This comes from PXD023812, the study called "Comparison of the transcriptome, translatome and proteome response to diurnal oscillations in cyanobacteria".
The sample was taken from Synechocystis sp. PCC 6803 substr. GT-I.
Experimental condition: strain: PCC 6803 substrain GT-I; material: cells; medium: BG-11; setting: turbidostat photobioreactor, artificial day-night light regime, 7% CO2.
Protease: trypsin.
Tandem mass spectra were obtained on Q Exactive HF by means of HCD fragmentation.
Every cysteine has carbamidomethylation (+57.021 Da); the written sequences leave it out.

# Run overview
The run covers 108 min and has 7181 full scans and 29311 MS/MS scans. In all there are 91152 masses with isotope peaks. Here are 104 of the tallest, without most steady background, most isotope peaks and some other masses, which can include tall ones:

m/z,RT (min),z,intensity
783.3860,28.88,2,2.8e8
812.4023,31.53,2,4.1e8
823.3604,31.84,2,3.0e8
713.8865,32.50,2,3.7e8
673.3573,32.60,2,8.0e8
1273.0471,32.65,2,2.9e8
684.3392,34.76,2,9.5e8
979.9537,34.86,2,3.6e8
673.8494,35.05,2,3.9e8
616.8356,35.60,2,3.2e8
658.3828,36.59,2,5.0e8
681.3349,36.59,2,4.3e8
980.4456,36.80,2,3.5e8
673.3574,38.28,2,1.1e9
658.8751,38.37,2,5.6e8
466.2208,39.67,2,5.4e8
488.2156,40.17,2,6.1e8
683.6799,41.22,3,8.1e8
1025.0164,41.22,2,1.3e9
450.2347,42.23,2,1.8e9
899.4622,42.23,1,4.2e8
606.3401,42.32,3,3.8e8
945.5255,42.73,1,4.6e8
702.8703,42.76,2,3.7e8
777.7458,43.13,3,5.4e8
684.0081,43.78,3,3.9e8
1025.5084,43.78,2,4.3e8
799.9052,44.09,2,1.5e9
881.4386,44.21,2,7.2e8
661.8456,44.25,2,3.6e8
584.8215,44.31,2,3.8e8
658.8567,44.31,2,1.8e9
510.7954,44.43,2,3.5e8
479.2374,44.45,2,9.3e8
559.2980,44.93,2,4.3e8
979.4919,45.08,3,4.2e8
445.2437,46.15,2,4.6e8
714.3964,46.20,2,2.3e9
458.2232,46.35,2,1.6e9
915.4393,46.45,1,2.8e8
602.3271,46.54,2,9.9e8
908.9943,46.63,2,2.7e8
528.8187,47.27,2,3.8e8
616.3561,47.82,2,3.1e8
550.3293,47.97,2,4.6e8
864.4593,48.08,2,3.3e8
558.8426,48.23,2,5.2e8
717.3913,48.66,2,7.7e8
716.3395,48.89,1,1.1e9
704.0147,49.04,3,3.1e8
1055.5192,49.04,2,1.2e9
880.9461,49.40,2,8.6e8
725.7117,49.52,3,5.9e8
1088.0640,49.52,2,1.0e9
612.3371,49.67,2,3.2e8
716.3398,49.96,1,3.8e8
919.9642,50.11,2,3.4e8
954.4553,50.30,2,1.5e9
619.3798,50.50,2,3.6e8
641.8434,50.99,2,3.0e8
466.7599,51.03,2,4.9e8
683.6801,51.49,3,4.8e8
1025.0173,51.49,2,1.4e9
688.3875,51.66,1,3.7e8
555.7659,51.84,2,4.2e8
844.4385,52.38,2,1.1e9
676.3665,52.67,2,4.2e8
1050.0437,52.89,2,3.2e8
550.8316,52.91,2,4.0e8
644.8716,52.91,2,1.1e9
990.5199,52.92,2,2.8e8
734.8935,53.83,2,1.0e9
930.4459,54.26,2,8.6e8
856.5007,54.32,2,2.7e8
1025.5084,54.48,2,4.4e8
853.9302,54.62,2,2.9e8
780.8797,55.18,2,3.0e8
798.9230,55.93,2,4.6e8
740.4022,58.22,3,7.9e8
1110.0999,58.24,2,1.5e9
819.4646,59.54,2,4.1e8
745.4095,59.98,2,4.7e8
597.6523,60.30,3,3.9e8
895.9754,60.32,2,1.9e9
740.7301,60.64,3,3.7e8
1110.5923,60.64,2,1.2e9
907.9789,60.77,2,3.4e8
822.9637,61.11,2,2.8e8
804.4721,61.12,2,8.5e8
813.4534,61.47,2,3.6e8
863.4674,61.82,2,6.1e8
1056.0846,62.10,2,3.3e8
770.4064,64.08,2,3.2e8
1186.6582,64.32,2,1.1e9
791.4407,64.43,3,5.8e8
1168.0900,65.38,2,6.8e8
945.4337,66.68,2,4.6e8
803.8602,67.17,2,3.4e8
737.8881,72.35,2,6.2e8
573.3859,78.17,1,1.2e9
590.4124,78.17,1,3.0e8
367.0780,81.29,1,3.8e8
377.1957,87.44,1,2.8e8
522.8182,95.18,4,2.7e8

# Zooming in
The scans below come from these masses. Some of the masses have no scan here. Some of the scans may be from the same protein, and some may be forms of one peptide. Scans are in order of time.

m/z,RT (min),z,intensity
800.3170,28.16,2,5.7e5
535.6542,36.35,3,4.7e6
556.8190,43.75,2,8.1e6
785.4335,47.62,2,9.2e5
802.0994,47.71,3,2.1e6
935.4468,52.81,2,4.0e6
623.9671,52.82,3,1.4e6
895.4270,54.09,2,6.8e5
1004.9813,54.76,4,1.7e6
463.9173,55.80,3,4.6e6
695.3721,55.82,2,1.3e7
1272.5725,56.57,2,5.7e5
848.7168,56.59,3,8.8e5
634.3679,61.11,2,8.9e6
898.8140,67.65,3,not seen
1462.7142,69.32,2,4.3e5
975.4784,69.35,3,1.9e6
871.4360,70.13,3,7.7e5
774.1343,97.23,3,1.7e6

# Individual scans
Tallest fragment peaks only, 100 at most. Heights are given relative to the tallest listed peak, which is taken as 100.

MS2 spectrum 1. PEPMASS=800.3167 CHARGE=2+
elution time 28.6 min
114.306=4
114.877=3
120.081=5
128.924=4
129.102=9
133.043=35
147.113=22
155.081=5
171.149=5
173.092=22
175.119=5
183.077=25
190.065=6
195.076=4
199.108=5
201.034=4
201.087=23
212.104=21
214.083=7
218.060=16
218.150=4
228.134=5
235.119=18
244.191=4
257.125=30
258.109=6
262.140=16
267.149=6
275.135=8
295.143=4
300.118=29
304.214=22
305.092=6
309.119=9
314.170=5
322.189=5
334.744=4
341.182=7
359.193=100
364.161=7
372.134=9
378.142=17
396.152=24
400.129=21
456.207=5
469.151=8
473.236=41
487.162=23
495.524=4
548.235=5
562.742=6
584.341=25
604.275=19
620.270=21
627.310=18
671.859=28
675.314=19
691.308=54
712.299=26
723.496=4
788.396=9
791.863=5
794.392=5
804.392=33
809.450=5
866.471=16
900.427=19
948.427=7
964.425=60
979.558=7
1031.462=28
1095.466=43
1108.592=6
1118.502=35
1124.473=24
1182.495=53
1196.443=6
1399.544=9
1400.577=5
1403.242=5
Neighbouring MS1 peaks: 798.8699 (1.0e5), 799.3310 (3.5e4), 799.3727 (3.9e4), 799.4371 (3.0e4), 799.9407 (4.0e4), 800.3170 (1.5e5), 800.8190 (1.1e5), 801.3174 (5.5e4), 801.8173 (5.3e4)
Assigned peaks:
y(1)	147.113
y(2)	262.140
y(3)	359.193
y(4)	473.236
y(5)	620.270
y(6)	691.308
y(7)	804.392
y(8)	964.425
y(9)	1095.466
y(9)^2	548.235
y(10)	1182.495
y(12)	1399.544
b(2)	201.087
b(3)	258.109
y(1)-18	129.102
y(3)-18	341.182
y(4)-17	456.207
y(6)-64	627.310
y(8)-64	900.427
y(9)-64	1031.462
y(10)-64	1118.502
b(2)-18	183.077
b(4)-18	400.129
b(5)-18	487.162
a(2)	173.092
int GC-28	190.065
int NP	212.104
int GC	218.060
int GCS	305.092
imm(C(cam))	133.043
Leading candidate: EAGCSMCLAM(ox)NPDK (95%); else EAGCSM(ox)CLAMNPDK (5%)
Source protein: 3-isopropylmalate dehydratase large subunit (leuC, P54384)

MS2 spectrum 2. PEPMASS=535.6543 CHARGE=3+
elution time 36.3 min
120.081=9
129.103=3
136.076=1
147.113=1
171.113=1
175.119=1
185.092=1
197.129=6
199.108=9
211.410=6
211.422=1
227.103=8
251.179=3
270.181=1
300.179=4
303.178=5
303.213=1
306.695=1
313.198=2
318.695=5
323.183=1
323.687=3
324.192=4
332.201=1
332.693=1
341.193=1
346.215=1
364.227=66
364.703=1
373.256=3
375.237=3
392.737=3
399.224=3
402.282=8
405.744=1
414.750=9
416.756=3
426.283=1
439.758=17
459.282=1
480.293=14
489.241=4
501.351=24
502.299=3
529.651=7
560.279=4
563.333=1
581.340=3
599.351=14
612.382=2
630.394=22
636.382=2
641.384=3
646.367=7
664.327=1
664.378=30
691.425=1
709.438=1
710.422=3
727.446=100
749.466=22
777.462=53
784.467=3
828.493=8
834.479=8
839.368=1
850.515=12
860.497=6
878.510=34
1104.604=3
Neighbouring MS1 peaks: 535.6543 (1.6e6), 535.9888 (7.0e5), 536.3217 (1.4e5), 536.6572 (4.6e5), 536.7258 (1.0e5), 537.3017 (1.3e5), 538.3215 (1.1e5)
Assigned peaks:
y(1)	147.113
y(2)	303.213
y(3)	402.282
y(4)	501.351
y(4)^2	251.179
y(5)	630.394
y(6)	727.446
y(6)^2	364.227
y(7)	828.493
y(7)^2	414.750
y(10)^2	563.333
y(11)^2	641.384
b(3)	324.192
b(4)	480.293
b(6)	664.378
b(6)^2	332.693
b(7)	777.462
b(8)	878.510
b(8)^2	439.758
b(10)	1104.604
y(1)-18	129.103
y(5)-18	612.382
y(5)-18^2	306.695
y(6)-18	709.438
y(6)-17	710.422
y(7)-18^2	405.744
b(6)-18	646.367
b(6)-18^2	323.687
b(8)-18	860.497
a(2)	197.129
a(6)	636.382
a(7)	749.466
a(8)	850.515
p-18^3	529.651
int TP-28	171.113
int PS	185.092
int TP	199.108
int PE	227.103
int RPS-18	323.183
int RPS	341.193
int PSIT	399.224
int PEVVR	581.340
Leading candidate: (pyro)-QIVRPSITPEVVRK (99%)
Source protein: Acetolactate synthase (ilvB, P73918)

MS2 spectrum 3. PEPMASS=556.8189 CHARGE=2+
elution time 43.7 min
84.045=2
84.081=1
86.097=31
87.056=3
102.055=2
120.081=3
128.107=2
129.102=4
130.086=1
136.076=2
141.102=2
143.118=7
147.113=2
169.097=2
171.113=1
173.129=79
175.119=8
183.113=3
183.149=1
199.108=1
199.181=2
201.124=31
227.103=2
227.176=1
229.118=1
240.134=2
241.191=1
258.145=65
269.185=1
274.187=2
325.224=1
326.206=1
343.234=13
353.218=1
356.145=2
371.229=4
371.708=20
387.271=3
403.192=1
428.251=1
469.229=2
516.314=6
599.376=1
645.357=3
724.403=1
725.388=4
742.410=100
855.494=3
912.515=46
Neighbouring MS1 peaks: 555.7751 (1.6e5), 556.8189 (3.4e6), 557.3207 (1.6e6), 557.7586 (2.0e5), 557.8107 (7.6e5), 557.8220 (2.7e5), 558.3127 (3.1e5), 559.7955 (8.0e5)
Assigned peaks:
y(1)	175.119
y(2)	274.187
y(3)	387.271
y(4)	516.314
y(5)	645.357
y(6)	742.410
y(6)^2	371.708
y(7)	855.494
y(7)^2	428.251
y(8)	912.515
b(2)	201.124
b(3)	258.145
b(4)	371.229
y(6)-18	724.403
y(6)-17	725.388
b(2)-18	183.113
b(3)-18	240.134
b(4)-18	353.218
a(2)	173.129
a(4)	343.234
int IG-28	143.118
int IG	171.113
int PE-28	199.108
int PE	227.103
int PEE	356.145
int LPEE	469.229
imm(E-18)	84.045
imm(L/I)	86.097
imm(E)	102.055
Leading candidate: SIGLPEEIVR (99%)
Source protein: GMP synthase [glutamine-hydrolyzing] (guaA, P49057)

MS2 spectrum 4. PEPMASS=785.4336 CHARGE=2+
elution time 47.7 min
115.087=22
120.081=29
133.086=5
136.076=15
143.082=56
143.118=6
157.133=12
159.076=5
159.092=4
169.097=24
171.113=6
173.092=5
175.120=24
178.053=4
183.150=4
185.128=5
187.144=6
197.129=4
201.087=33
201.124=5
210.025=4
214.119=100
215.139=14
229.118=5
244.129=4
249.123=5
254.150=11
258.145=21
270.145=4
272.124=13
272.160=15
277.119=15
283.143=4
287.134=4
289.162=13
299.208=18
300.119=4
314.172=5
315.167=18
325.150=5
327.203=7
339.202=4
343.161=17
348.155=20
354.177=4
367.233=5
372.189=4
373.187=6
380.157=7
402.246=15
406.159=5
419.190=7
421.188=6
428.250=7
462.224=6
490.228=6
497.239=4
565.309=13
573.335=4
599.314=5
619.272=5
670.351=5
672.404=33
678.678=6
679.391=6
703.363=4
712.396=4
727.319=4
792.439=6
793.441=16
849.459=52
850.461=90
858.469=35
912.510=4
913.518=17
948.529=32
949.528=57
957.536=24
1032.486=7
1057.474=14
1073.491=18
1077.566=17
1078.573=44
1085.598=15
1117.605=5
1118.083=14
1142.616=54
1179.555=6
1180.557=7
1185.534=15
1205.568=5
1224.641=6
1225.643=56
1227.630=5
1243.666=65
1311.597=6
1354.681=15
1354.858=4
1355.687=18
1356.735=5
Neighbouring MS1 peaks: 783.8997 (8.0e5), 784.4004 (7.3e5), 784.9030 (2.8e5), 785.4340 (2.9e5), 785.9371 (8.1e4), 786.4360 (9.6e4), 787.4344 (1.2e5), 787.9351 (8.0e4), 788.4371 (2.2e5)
Assigned peaks:
y(5)	573.335
y(6)	672.404
y(8)	858.469
y(9)	957.536
y(10)	1085.598
y(11)	1142.616
y(12)	1243.666
b(2)	143.082
b(3)	214.119
b(4)	327.203
b(5)	428.250
b(8)	712.396
y(2)-18	171.113
y(12)-18	1225.643
a(2)	115.087
a(4)	299.208
int ITG-18	254.150
int ITG	272.160
int TGQ	287.134
Leading candidate: AAAITGQVADVREVLG (98%)
Source protein: 3-isopropylmalate dehydratase large subunit (leuC, P54384)

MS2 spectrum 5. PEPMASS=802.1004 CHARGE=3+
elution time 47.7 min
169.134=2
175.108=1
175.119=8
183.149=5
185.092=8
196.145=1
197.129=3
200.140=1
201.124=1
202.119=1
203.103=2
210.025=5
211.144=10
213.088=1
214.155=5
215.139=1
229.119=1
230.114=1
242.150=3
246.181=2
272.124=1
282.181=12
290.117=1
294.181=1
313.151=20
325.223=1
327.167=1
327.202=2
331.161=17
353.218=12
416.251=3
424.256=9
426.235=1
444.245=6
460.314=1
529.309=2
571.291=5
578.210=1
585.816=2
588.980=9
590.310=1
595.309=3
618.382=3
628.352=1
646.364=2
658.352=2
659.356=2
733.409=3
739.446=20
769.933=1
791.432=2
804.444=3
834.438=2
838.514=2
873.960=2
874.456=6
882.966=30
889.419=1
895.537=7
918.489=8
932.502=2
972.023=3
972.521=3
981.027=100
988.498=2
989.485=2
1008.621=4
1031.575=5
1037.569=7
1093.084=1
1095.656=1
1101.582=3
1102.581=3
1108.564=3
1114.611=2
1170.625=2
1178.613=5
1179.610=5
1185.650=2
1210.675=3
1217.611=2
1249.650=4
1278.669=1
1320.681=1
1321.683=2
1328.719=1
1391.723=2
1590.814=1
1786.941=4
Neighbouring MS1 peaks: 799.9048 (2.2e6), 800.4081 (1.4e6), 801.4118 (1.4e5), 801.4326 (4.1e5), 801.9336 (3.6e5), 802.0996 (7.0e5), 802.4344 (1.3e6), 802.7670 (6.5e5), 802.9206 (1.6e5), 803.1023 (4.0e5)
Assigned peaks:
y(1)	175.119
y(5)	646.364
y(10)	1170.625
y(10)^2	585.816
y(15)^2	834.438
y(16)^2	882.966
y(17)^2	932.502
y(18)^2	981.027
y(19)^2	1037.569
b(2)	203.103
b(3)	331.161
b(4)	444.245
y(5)-18	628.352
y(16)-18^2	873.960
y(16)-17^2	874.456
y(18)-18^2	972.023
y(18)-17^2	972.521
y(20)-17^2	1093.084
b(2)-18	185.092
b(3)-18	313.151
b(4)-18	426.235
a(2)	175.108
a(4)	416.251
int PV-28	169.134
int IP-28	183.149
int PV	197.129
int IS	201.124
int TQ-28	202.119
int IP	211.144
int PD	213.088
int QI-28	214.155
int TQ	230.114
int QI	242.150
int ALP	282.181
int PVP	294.181
int PPVVSD	595.309
Leading candidate: TTQIPVPPVVSDQALPDRISDR (90%)
Source protein: GMP synthase [glutamine-hydrolyzing] (guaA, P49057)

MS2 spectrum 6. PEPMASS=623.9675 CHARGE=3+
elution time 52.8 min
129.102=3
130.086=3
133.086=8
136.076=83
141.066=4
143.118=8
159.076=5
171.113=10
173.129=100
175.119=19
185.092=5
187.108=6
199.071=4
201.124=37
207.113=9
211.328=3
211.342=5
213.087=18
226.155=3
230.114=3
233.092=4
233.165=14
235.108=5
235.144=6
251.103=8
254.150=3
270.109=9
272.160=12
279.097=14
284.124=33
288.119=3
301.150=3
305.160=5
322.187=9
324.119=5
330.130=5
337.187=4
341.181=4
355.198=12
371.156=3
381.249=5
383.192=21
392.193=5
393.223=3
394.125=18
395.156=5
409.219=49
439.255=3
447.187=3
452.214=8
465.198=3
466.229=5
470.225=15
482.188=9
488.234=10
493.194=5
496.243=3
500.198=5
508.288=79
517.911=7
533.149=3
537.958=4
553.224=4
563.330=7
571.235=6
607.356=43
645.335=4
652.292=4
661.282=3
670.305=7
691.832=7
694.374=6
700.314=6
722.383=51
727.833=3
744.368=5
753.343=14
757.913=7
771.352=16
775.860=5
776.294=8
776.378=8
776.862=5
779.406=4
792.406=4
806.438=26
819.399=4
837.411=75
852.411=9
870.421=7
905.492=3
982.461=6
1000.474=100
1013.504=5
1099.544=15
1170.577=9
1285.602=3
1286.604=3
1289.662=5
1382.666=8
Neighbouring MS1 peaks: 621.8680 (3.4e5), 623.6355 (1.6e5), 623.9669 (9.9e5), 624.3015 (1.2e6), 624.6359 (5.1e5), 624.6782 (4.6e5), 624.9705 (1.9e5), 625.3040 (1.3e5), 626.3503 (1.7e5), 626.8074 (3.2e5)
Assigned peaks:
y(1)	175.119
y(2)	322.187
y(3)	409.219
y(4)	508.288
y(5)	607.356
y(6)	722.383
y(7)	837.411
y(8)	1000.474
y(9)	1099.544
y(10)	1170.577
y(11)	1285.602
y(12)	1382.666
y(12)^2	691.832
b(2)	201.124
b(3)	272.160
b(5)	488.234
b(7)	700.314
b(8)	771.352
b(9)	870.421
y(2)-17	305.160
y(3)-17	392.193
y(7)-18	819.399
y(8)-18	982.461
b(3)-18	254.150
b(4)-18	341.181
b(5)-18	470.225
b(8)-18	753.343
b(9)-18	852.411
a(2)	173.129
int AS-18	141.066
int AV-28	143.118
int AS	159.076
int AV	171.113
int PD-28	185.092
int VS	187.108
int SF-28	207.113
int PD	213.087
int SF	235.108
int YD-28	251.103
int ASE-18	270.109
int YD	279.097
int PDA	284.124
int ASE	288.119
int DDV	330.130
int PDAV	383.192
int YDD	394.125
int VYDD	493.194
int PDAVYD	661.282
imm(Y)	136.076
y(11) M+1	1286.604
Leading candidate: SIASEPDAVYDDVVSFR (99%)
Source protein: 3-isopropylmalate dehydratase large subunit (leuC, P54384)

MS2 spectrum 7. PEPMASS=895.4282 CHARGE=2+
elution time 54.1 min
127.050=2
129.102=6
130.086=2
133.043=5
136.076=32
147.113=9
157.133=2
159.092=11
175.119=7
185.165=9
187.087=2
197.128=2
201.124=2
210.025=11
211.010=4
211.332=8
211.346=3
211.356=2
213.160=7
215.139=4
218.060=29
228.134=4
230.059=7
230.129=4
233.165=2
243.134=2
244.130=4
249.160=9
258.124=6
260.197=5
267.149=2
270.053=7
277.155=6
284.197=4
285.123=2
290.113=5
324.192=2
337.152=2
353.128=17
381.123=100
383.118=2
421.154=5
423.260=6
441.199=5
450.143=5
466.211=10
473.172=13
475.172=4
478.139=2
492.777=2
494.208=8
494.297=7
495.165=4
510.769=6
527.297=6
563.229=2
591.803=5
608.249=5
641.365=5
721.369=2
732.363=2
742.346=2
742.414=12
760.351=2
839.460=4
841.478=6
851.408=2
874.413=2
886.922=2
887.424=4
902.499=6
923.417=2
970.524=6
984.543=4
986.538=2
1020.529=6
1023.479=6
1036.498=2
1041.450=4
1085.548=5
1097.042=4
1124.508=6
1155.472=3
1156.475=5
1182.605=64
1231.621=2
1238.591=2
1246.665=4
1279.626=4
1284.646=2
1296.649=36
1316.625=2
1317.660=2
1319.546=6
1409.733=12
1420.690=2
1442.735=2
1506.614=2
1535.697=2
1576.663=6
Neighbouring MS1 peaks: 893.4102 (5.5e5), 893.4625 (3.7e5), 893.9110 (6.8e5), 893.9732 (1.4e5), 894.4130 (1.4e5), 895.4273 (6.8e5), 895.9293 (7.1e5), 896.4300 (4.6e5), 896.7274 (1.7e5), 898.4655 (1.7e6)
Assigned peaks:
y(1)	147.113
y(2)	260.197
y(3)	423.260
y(4)	494.297
y(5)	641.365
y(6)	742.414
y(7)	841.478
y(8)	970.524
y(9)	1085.548
y(10)	1182.605
y(10)^2	591.803
y(11)	1296.649
y(12)	1409.733
b(2)	218.060
b(3)	381.123
b(4)	494.208
b(5)	608.249
y(1)-18	129.102
y(1)-17	130.086
y(11)-17	1279.626
a(1)	133.043
a(3)	353.128
a(4)	466.211
int VT	201.124
int IN	228.134
int YI-28	249.160
int YI	277.155
int PDEV	441.199
imm(Y)	136.076
Leading candidate: CGYINPDEVTFAYLK (99%)
Source protein: 3-isopropylmalate dehydratase large subunit (leuC, P54384)

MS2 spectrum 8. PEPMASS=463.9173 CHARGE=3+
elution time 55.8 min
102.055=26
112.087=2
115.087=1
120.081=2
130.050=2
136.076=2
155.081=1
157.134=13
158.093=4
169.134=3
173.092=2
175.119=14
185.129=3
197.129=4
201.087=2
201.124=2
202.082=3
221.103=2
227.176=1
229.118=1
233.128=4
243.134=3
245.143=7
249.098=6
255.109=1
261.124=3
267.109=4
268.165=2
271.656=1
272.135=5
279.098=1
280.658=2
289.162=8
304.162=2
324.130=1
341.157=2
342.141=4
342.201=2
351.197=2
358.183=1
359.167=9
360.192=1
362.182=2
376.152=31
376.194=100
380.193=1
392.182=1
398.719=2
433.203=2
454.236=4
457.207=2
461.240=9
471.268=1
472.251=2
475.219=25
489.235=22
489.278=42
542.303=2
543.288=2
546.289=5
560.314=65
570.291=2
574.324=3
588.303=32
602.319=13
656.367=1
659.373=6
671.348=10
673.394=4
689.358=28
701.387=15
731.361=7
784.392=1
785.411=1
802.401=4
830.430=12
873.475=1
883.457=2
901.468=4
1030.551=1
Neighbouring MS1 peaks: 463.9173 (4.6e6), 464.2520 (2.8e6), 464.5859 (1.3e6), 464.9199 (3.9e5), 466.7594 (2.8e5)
Assigned peaks:
y(1)	175.119
y(2)	289.162
y(3)	376.194
y(4)	489.278
y(4)^2	245.143
y(5)	560.314
y(5)^2	280.658
y(6)	689.358
y(9)	1030.551
b(2)	197.129
b(3)	360.192
b(4)	475.219
b(5)	588.303
b(6)	701.387
b(7)	830.430
b(8)	901.468
y(1)-17	158.093
y(2)-17	272.135
y(3)-18	358.183
y(3)-17	359.167
y(4)-18	471.268
y(4)-17	472.251
y(5)-18	542.303
y(5)-17	543.288
y(5)-18^2	271.656
y(6)-18	671.348
y(7)-17	785.411
b(4)-18	457.207
b(5)-18	570.291
b(8)-18	883.457
a(2)	169.134
a(6)	673.394
a(8)	873.475
int AI-28	157.134
int EA-28	173.092
int AI	185.129
int EA	201.087
int IS	201.124
int SN	202.082
int IL	227.176
int DI	229.118
int PY-28	233.128
int LE	243.134
int PY	261.124
int YD	279.098
int DIL	342.201
int PYD	376.152
int YDI	392.182
int PYDI	489.235
int PYDIL	602.319
int PYDILE	731.361
imm(E)	102.055
imm(R-17)	112.087
imm(Y)	136.076
Leading candidate: VPYDILEAISNR (99%)
Source protein: GMP synthase [glutamine-hydrolyzing] (guaA, P49057)

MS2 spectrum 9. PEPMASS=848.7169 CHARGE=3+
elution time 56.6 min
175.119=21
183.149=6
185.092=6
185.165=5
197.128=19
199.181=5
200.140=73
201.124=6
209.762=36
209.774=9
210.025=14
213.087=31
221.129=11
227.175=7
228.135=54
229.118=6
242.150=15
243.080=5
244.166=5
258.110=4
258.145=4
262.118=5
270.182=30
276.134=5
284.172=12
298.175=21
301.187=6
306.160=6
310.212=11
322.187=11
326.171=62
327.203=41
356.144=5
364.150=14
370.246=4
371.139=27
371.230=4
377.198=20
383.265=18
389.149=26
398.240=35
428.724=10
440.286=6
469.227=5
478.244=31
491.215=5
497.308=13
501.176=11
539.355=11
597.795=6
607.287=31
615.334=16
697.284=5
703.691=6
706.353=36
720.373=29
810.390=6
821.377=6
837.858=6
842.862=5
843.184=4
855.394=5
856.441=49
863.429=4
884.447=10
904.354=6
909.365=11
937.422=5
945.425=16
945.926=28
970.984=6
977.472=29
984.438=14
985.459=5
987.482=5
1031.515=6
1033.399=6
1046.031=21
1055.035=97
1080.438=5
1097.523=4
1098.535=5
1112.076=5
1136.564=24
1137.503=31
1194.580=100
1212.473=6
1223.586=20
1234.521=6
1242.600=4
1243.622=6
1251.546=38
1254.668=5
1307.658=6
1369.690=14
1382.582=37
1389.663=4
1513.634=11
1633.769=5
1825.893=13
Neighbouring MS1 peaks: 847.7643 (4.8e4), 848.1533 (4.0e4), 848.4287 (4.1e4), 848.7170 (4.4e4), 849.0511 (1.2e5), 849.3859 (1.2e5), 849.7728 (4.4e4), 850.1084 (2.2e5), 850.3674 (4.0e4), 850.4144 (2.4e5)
Assigned peaks:
y(1)	175.119
y(2)	306.160
y(3)	377.198
y(4)	478.244
y(5)	607.287
y(6)	720.373
y(8)	977.472
y(9)	1137.503
y(10)	1251.546
y(11)	1382.582
y(12)	1513.634
b(2)	228.135
b(3)	327.203
b(4)	398.240
b(5)	497.308
b(10)	884.447
b(11)	1031.515
y(10)-17	1234.521
a(2)	200.140
a(4)	370.246
int VTG	258.145
int GGF	262.118
int VAV	270.182
int VAVT	371.230
int IVAV	383.265
Leading candidate: NIVAVTGDGGFMMNCQELETAMR (99%)
Source protein: Acetolactate synthase (ilvB, P73918)
Probably mixed in: EMQLPIYDPATDFR [z=2] - y(2) 322.187, b(3) 389.149, y(6) 706.353, y(7) 821.377, y(8) 984.438, y(9) 1097.523, y(10) 1194.580, y(11) 1307.658

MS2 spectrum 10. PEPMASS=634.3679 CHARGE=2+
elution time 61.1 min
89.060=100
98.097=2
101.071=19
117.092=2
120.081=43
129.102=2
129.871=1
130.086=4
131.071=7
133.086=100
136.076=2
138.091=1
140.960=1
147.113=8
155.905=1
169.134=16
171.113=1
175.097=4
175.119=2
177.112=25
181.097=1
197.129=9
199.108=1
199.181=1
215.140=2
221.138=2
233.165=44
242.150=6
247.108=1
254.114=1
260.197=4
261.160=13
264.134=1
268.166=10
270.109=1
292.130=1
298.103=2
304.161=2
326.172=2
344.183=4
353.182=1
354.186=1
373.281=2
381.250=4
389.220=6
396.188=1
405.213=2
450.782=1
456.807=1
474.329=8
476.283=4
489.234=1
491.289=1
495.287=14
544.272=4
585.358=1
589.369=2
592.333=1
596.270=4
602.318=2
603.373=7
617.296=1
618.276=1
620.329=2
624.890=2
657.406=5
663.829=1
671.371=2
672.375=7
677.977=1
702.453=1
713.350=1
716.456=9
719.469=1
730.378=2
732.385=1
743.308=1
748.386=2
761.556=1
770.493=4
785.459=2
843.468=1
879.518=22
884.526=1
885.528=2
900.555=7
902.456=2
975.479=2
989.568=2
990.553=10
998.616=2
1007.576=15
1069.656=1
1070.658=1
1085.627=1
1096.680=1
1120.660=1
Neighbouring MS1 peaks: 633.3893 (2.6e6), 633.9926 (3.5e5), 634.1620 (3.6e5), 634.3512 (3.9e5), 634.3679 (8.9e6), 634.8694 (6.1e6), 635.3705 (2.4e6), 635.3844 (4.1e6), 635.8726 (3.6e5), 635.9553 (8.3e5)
Assigned peaks:
y(1)	147.113
y(2)	260.197
y(3)	373.281
y(4)	474.329
y(5)	603.373
y(6)	716.456
y(7)	879.518
y(8)	1007.576
y(9)	1120.660
b(2)	261.160
b(3)	389.220
y(1)-18	129.102
y(1)-17	130.086
y(5)-18	585.358
y(8)-18	989.568
y(8)-17	990.553
y(8)-18^2	495.287
a(2)	233.165
int LET-18	326.172
int LET	344.183
int LQY	405.213
imm(Q)	101.071
imm(F)	120.081
imm(Y)	136.076
Leading candidate: FLQYLETLIK (99%)
Source protein: Sll0815 protein (sll0815, P74042)

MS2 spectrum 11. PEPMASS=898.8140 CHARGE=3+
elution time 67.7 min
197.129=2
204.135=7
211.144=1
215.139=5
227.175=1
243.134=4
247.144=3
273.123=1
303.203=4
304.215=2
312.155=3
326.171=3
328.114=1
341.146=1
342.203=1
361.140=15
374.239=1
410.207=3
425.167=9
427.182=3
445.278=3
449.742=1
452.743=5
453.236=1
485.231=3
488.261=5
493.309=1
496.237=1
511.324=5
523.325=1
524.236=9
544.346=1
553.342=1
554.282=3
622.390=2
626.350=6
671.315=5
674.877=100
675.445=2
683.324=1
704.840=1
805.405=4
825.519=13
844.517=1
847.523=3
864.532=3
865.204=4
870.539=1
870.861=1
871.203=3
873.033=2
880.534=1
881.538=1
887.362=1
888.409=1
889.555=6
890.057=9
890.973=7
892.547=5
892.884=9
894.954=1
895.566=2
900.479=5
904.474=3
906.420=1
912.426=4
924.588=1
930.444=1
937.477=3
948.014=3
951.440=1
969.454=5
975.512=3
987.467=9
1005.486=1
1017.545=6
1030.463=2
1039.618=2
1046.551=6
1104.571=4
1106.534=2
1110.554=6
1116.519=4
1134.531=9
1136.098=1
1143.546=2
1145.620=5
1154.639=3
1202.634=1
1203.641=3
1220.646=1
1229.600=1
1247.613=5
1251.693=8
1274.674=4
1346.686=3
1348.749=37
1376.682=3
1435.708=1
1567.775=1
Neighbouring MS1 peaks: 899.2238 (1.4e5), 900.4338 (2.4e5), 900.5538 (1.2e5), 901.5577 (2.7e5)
Assigned peaks:
y(2)	204.135
y(3)	303.203
y(4)	374.239
y(5)	445.278
y(6)	544.346
y(9)	825.519
y(10)	924.588
y(11)	1039.618
y(12)	1154.639
y(13)	1251.693
y(13)^2	626.350
y(14)	1348.749
y(14)^2	674.877
b(2)	243.134
b(3)	342.203
b(8)	930.444
b(9)	987.467
b(10)	1134.531
b(11)	1247.613
b(12)	1346.686
y(25)-17^2	1274.674
b(4)-18	453.236
b(5)-18	554.282
b(6)-18	683.324
b(8)-18	912.426
b(9)-18	969.454
b(10)-18	1116.519
b(11)-18	1229.600
a(2)	215.139
a(10)	1106.534
int VP	197.129
int DVP	312.155
int PDD	328.114
int PPDD	425.167
int PDDV	427.182
int PALVAA	523.325
int PPDDV	524.236
Leading candidate: EIVETEQTGFLVPPDDVPALVAAVGK (99%)
Source protein: Slr1166 protein (slr1166, P74242)

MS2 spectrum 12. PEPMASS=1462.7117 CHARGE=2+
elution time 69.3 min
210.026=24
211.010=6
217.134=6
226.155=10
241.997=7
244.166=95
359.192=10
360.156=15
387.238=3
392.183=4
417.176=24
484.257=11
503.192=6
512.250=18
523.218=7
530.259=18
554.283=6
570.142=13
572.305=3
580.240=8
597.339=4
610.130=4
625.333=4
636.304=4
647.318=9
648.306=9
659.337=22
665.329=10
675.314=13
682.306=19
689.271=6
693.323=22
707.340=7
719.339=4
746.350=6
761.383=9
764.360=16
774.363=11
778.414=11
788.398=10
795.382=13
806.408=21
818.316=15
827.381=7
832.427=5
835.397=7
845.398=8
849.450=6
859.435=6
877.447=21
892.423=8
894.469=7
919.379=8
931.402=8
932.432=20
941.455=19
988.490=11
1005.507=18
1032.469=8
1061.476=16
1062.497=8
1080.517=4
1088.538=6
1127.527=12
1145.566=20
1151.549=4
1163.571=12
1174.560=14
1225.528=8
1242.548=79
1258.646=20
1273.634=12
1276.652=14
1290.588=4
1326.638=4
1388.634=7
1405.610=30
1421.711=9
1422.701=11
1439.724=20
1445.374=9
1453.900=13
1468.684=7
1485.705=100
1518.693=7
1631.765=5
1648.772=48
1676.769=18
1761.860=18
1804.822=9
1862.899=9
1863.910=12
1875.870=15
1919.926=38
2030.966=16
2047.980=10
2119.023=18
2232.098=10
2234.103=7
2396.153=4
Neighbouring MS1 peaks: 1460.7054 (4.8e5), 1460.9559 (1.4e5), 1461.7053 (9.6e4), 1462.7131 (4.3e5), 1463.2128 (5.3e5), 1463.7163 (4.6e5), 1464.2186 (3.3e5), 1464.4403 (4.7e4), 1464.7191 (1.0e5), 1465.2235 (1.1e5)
Assigned peaks:
y(2)	244.166
y(3)	359.192
y(5)	572.305
y(6)	659.337
y(7)	774.363
y(8)	845.398
y(9)	932.432
y(10)	1061.476
y(11)	1174.560
y(12)	1273.634
y(14)	1485.705
y(15)	1648.772
y(16)	1761.860
y(17)	1862.899
y(18)	1919.926
y(19)	2047.980
y(20)	2119.023
y(21)	2232.098
b(5)	530.259
b(6)	693.323
b(7)	806.408
b(8)	877.447
b(9)	1005.507
b(11)	1163.571
b(12)	1276.652
b(13)	1439.724
y(2)-18	226.155
y(8)-18	827.381
y(14)-17	1468.684
y(19)-17	2030.966
b(5)-18	512.250
b(6)-18	675.314
b(7)-18	788.398
b(8)-18	859.435
b(11)-18	1145.566
b(12)-18	1258.646
b(13)-18	1421.711
b(13)-17	1422.701
a(6)	665.329
a(7)	778.414
a(8)	849.450
int PFD	360.156
int DYL	392.183
int GPFD	417.176
int PFDY	523.218
int PDVIE	554.283
int PFDYL	636.304
int PFDYLA	707.340
y(17) M+1	1863.910
Leading candidate: LGPFDYLAQGTLYPDVIESADSNVDPK (99%)
Source protein: GMP synthase [glutamine-hydrolyzing] (guaA, P49057)

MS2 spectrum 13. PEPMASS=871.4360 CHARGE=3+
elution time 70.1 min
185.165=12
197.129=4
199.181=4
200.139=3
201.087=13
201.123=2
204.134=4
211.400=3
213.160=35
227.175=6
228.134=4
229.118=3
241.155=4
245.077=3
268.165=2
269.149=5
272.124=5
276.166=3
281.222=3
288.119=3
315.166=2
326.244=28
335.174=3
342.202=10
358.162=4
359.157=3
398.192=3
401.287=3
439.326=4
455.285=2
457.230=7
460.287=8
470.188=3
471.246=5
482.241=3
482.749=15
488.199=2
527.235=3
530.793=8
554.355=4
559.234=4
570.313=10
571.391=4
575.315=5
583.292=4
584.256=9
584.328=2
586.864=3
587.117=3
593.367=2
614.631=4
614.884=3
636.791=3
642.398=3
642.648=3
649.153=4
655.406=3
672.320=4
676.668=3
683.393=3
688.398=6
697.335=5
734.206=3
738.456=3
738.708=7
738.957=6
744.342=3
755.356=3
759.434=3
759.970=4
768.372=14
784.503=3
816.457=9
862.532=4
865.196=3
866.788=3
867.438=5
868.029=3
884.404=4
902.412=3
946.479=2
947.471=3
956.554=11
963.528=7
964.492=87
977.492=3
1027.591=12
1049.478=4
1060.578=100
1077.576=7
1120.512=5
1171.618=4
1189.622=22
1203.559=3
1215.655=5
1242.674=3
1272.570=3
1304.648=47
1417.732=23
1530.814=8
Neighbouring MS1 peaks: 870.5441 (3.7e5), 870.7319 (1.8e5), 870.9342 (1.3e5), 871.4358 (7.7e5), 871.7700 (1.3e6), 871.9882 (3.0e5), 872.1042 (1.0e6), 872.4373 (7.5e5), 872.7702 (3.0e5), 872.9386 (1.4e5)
Assigned peaks:
y(2)	204.134
y(3)	335.174
y(4)	482.241
y(5)	583.292
y(6)	697.335
y(7)	768.372
y(8)	867.438
y(9)	964.492
y(9)^2	482.749
y(10)	1077.576
b(2)	201.087
b(3)	272.124
b(4)	359.157
b(5)	488.199
b(6)	559.234
b(7)	672.320
b(9)	902.412
b(10)	1049.478
b(11)	1120.512
y(9)-18	946.479
y(9)-17	947.471
b(5)-18	470.188
b(8)-18	755.356
b(9)-18	884.404
b(12)-18	1203.559
int PVA	268.165
int EAS	288.119
int SLN	315.166
Leading candidate: AEASEALTEFATSLNIPVANTFMGK (99%)
Source protein: Acetolactate synthase (ilvB, P73918)
Probably mixed in: VLLLDEPFGALDALTR [z=2] - b(2) 213.160, y(2) 276.166, b(3) 326.244, b(4) 439.326, y(4) 460.287, b(5) 554.355, y(5) 575.315, b(6) 683.393, y(6) 688.398, y(7) 759.434, y(8) 816.457, y(9) 963.528, y(10) 1060.578, y(11) 1189.622, y(12) 1304.648, y(13) 1417.732, y(14) 1530.814

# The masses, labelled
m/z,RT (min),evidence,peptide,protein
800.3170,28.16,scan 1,EAGCSMCLAM(ox)NPDK (site uncertain),leuC
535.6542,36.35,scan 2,(pyro)-QIVRPSITPEVVRK,ilvB
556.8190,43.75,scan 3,SIGLPEEIVR,guaA
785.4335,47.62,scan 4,AAAITGQVADVREVLG,leuC
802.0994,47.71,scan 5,TTQIPVPPVVSDQALPDRISDR,guaA
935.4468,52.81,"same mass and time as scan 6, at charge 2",SIASEPDAVYDDVVSFR,leuC
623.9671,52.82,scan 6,SIASEPDAVYDDVVSFR,leuC
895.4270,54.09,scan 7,CGYINPDEVTFAYLK,leuC
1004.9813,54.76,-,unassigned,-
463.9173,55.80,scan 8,VPYDILEAISNR,guaA
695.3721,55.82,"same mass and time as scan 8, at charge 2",VPYDILEAISNR,guaA
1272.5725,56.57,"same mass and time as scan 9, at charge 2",NIVAVTGDGGFMMNCQELETAMR,ilvB
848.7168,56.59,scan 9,NIVAVTGDGGFMMNCQELETAMR,ilvB
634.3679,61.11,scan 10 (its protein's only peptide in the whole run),FLQYLETLIK,Sll0815 protein (P74042) (rests on one peptide)
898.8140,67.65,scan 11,EIVETEQTGFLVPPDDVPALVAAVGK,Slr1166 protein (P74242)
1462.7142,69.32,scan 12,LGPFDYLAQGTLYPDVIESADSNVDPK,guaA
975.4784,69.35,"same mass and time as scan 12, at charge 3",LGPFDYLAQGTLYPDVIESADSNVDPK,guaA
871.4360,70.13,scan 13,AEASEALTEFATSLNIPVANTFMGK,ilvB
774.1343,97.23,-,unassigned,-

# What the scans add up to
- Scans 1, 4, 6 and 7: 4 peptides of 3-isopropylmalate dehydratase large subunit (leuC, P54384). These scans cover residues 231-245, 265-281, 404-417 and 453-468 of its 468 residues.
- Scans 2, 9 and 13: 3 peptides of Acetolactate synthase (ilvB, P73918). These scans cover residues 130-143, 213-237 and 428-450 of its 550 residues.
- Scans 3, 5, 8 and 12: 4 peptides of GMP synthase [glutamine-hydrolyzing] (guaA, P49057). These scans cover residues 2-23, 337-363, 407-416 and 505-516 of its 542 residues.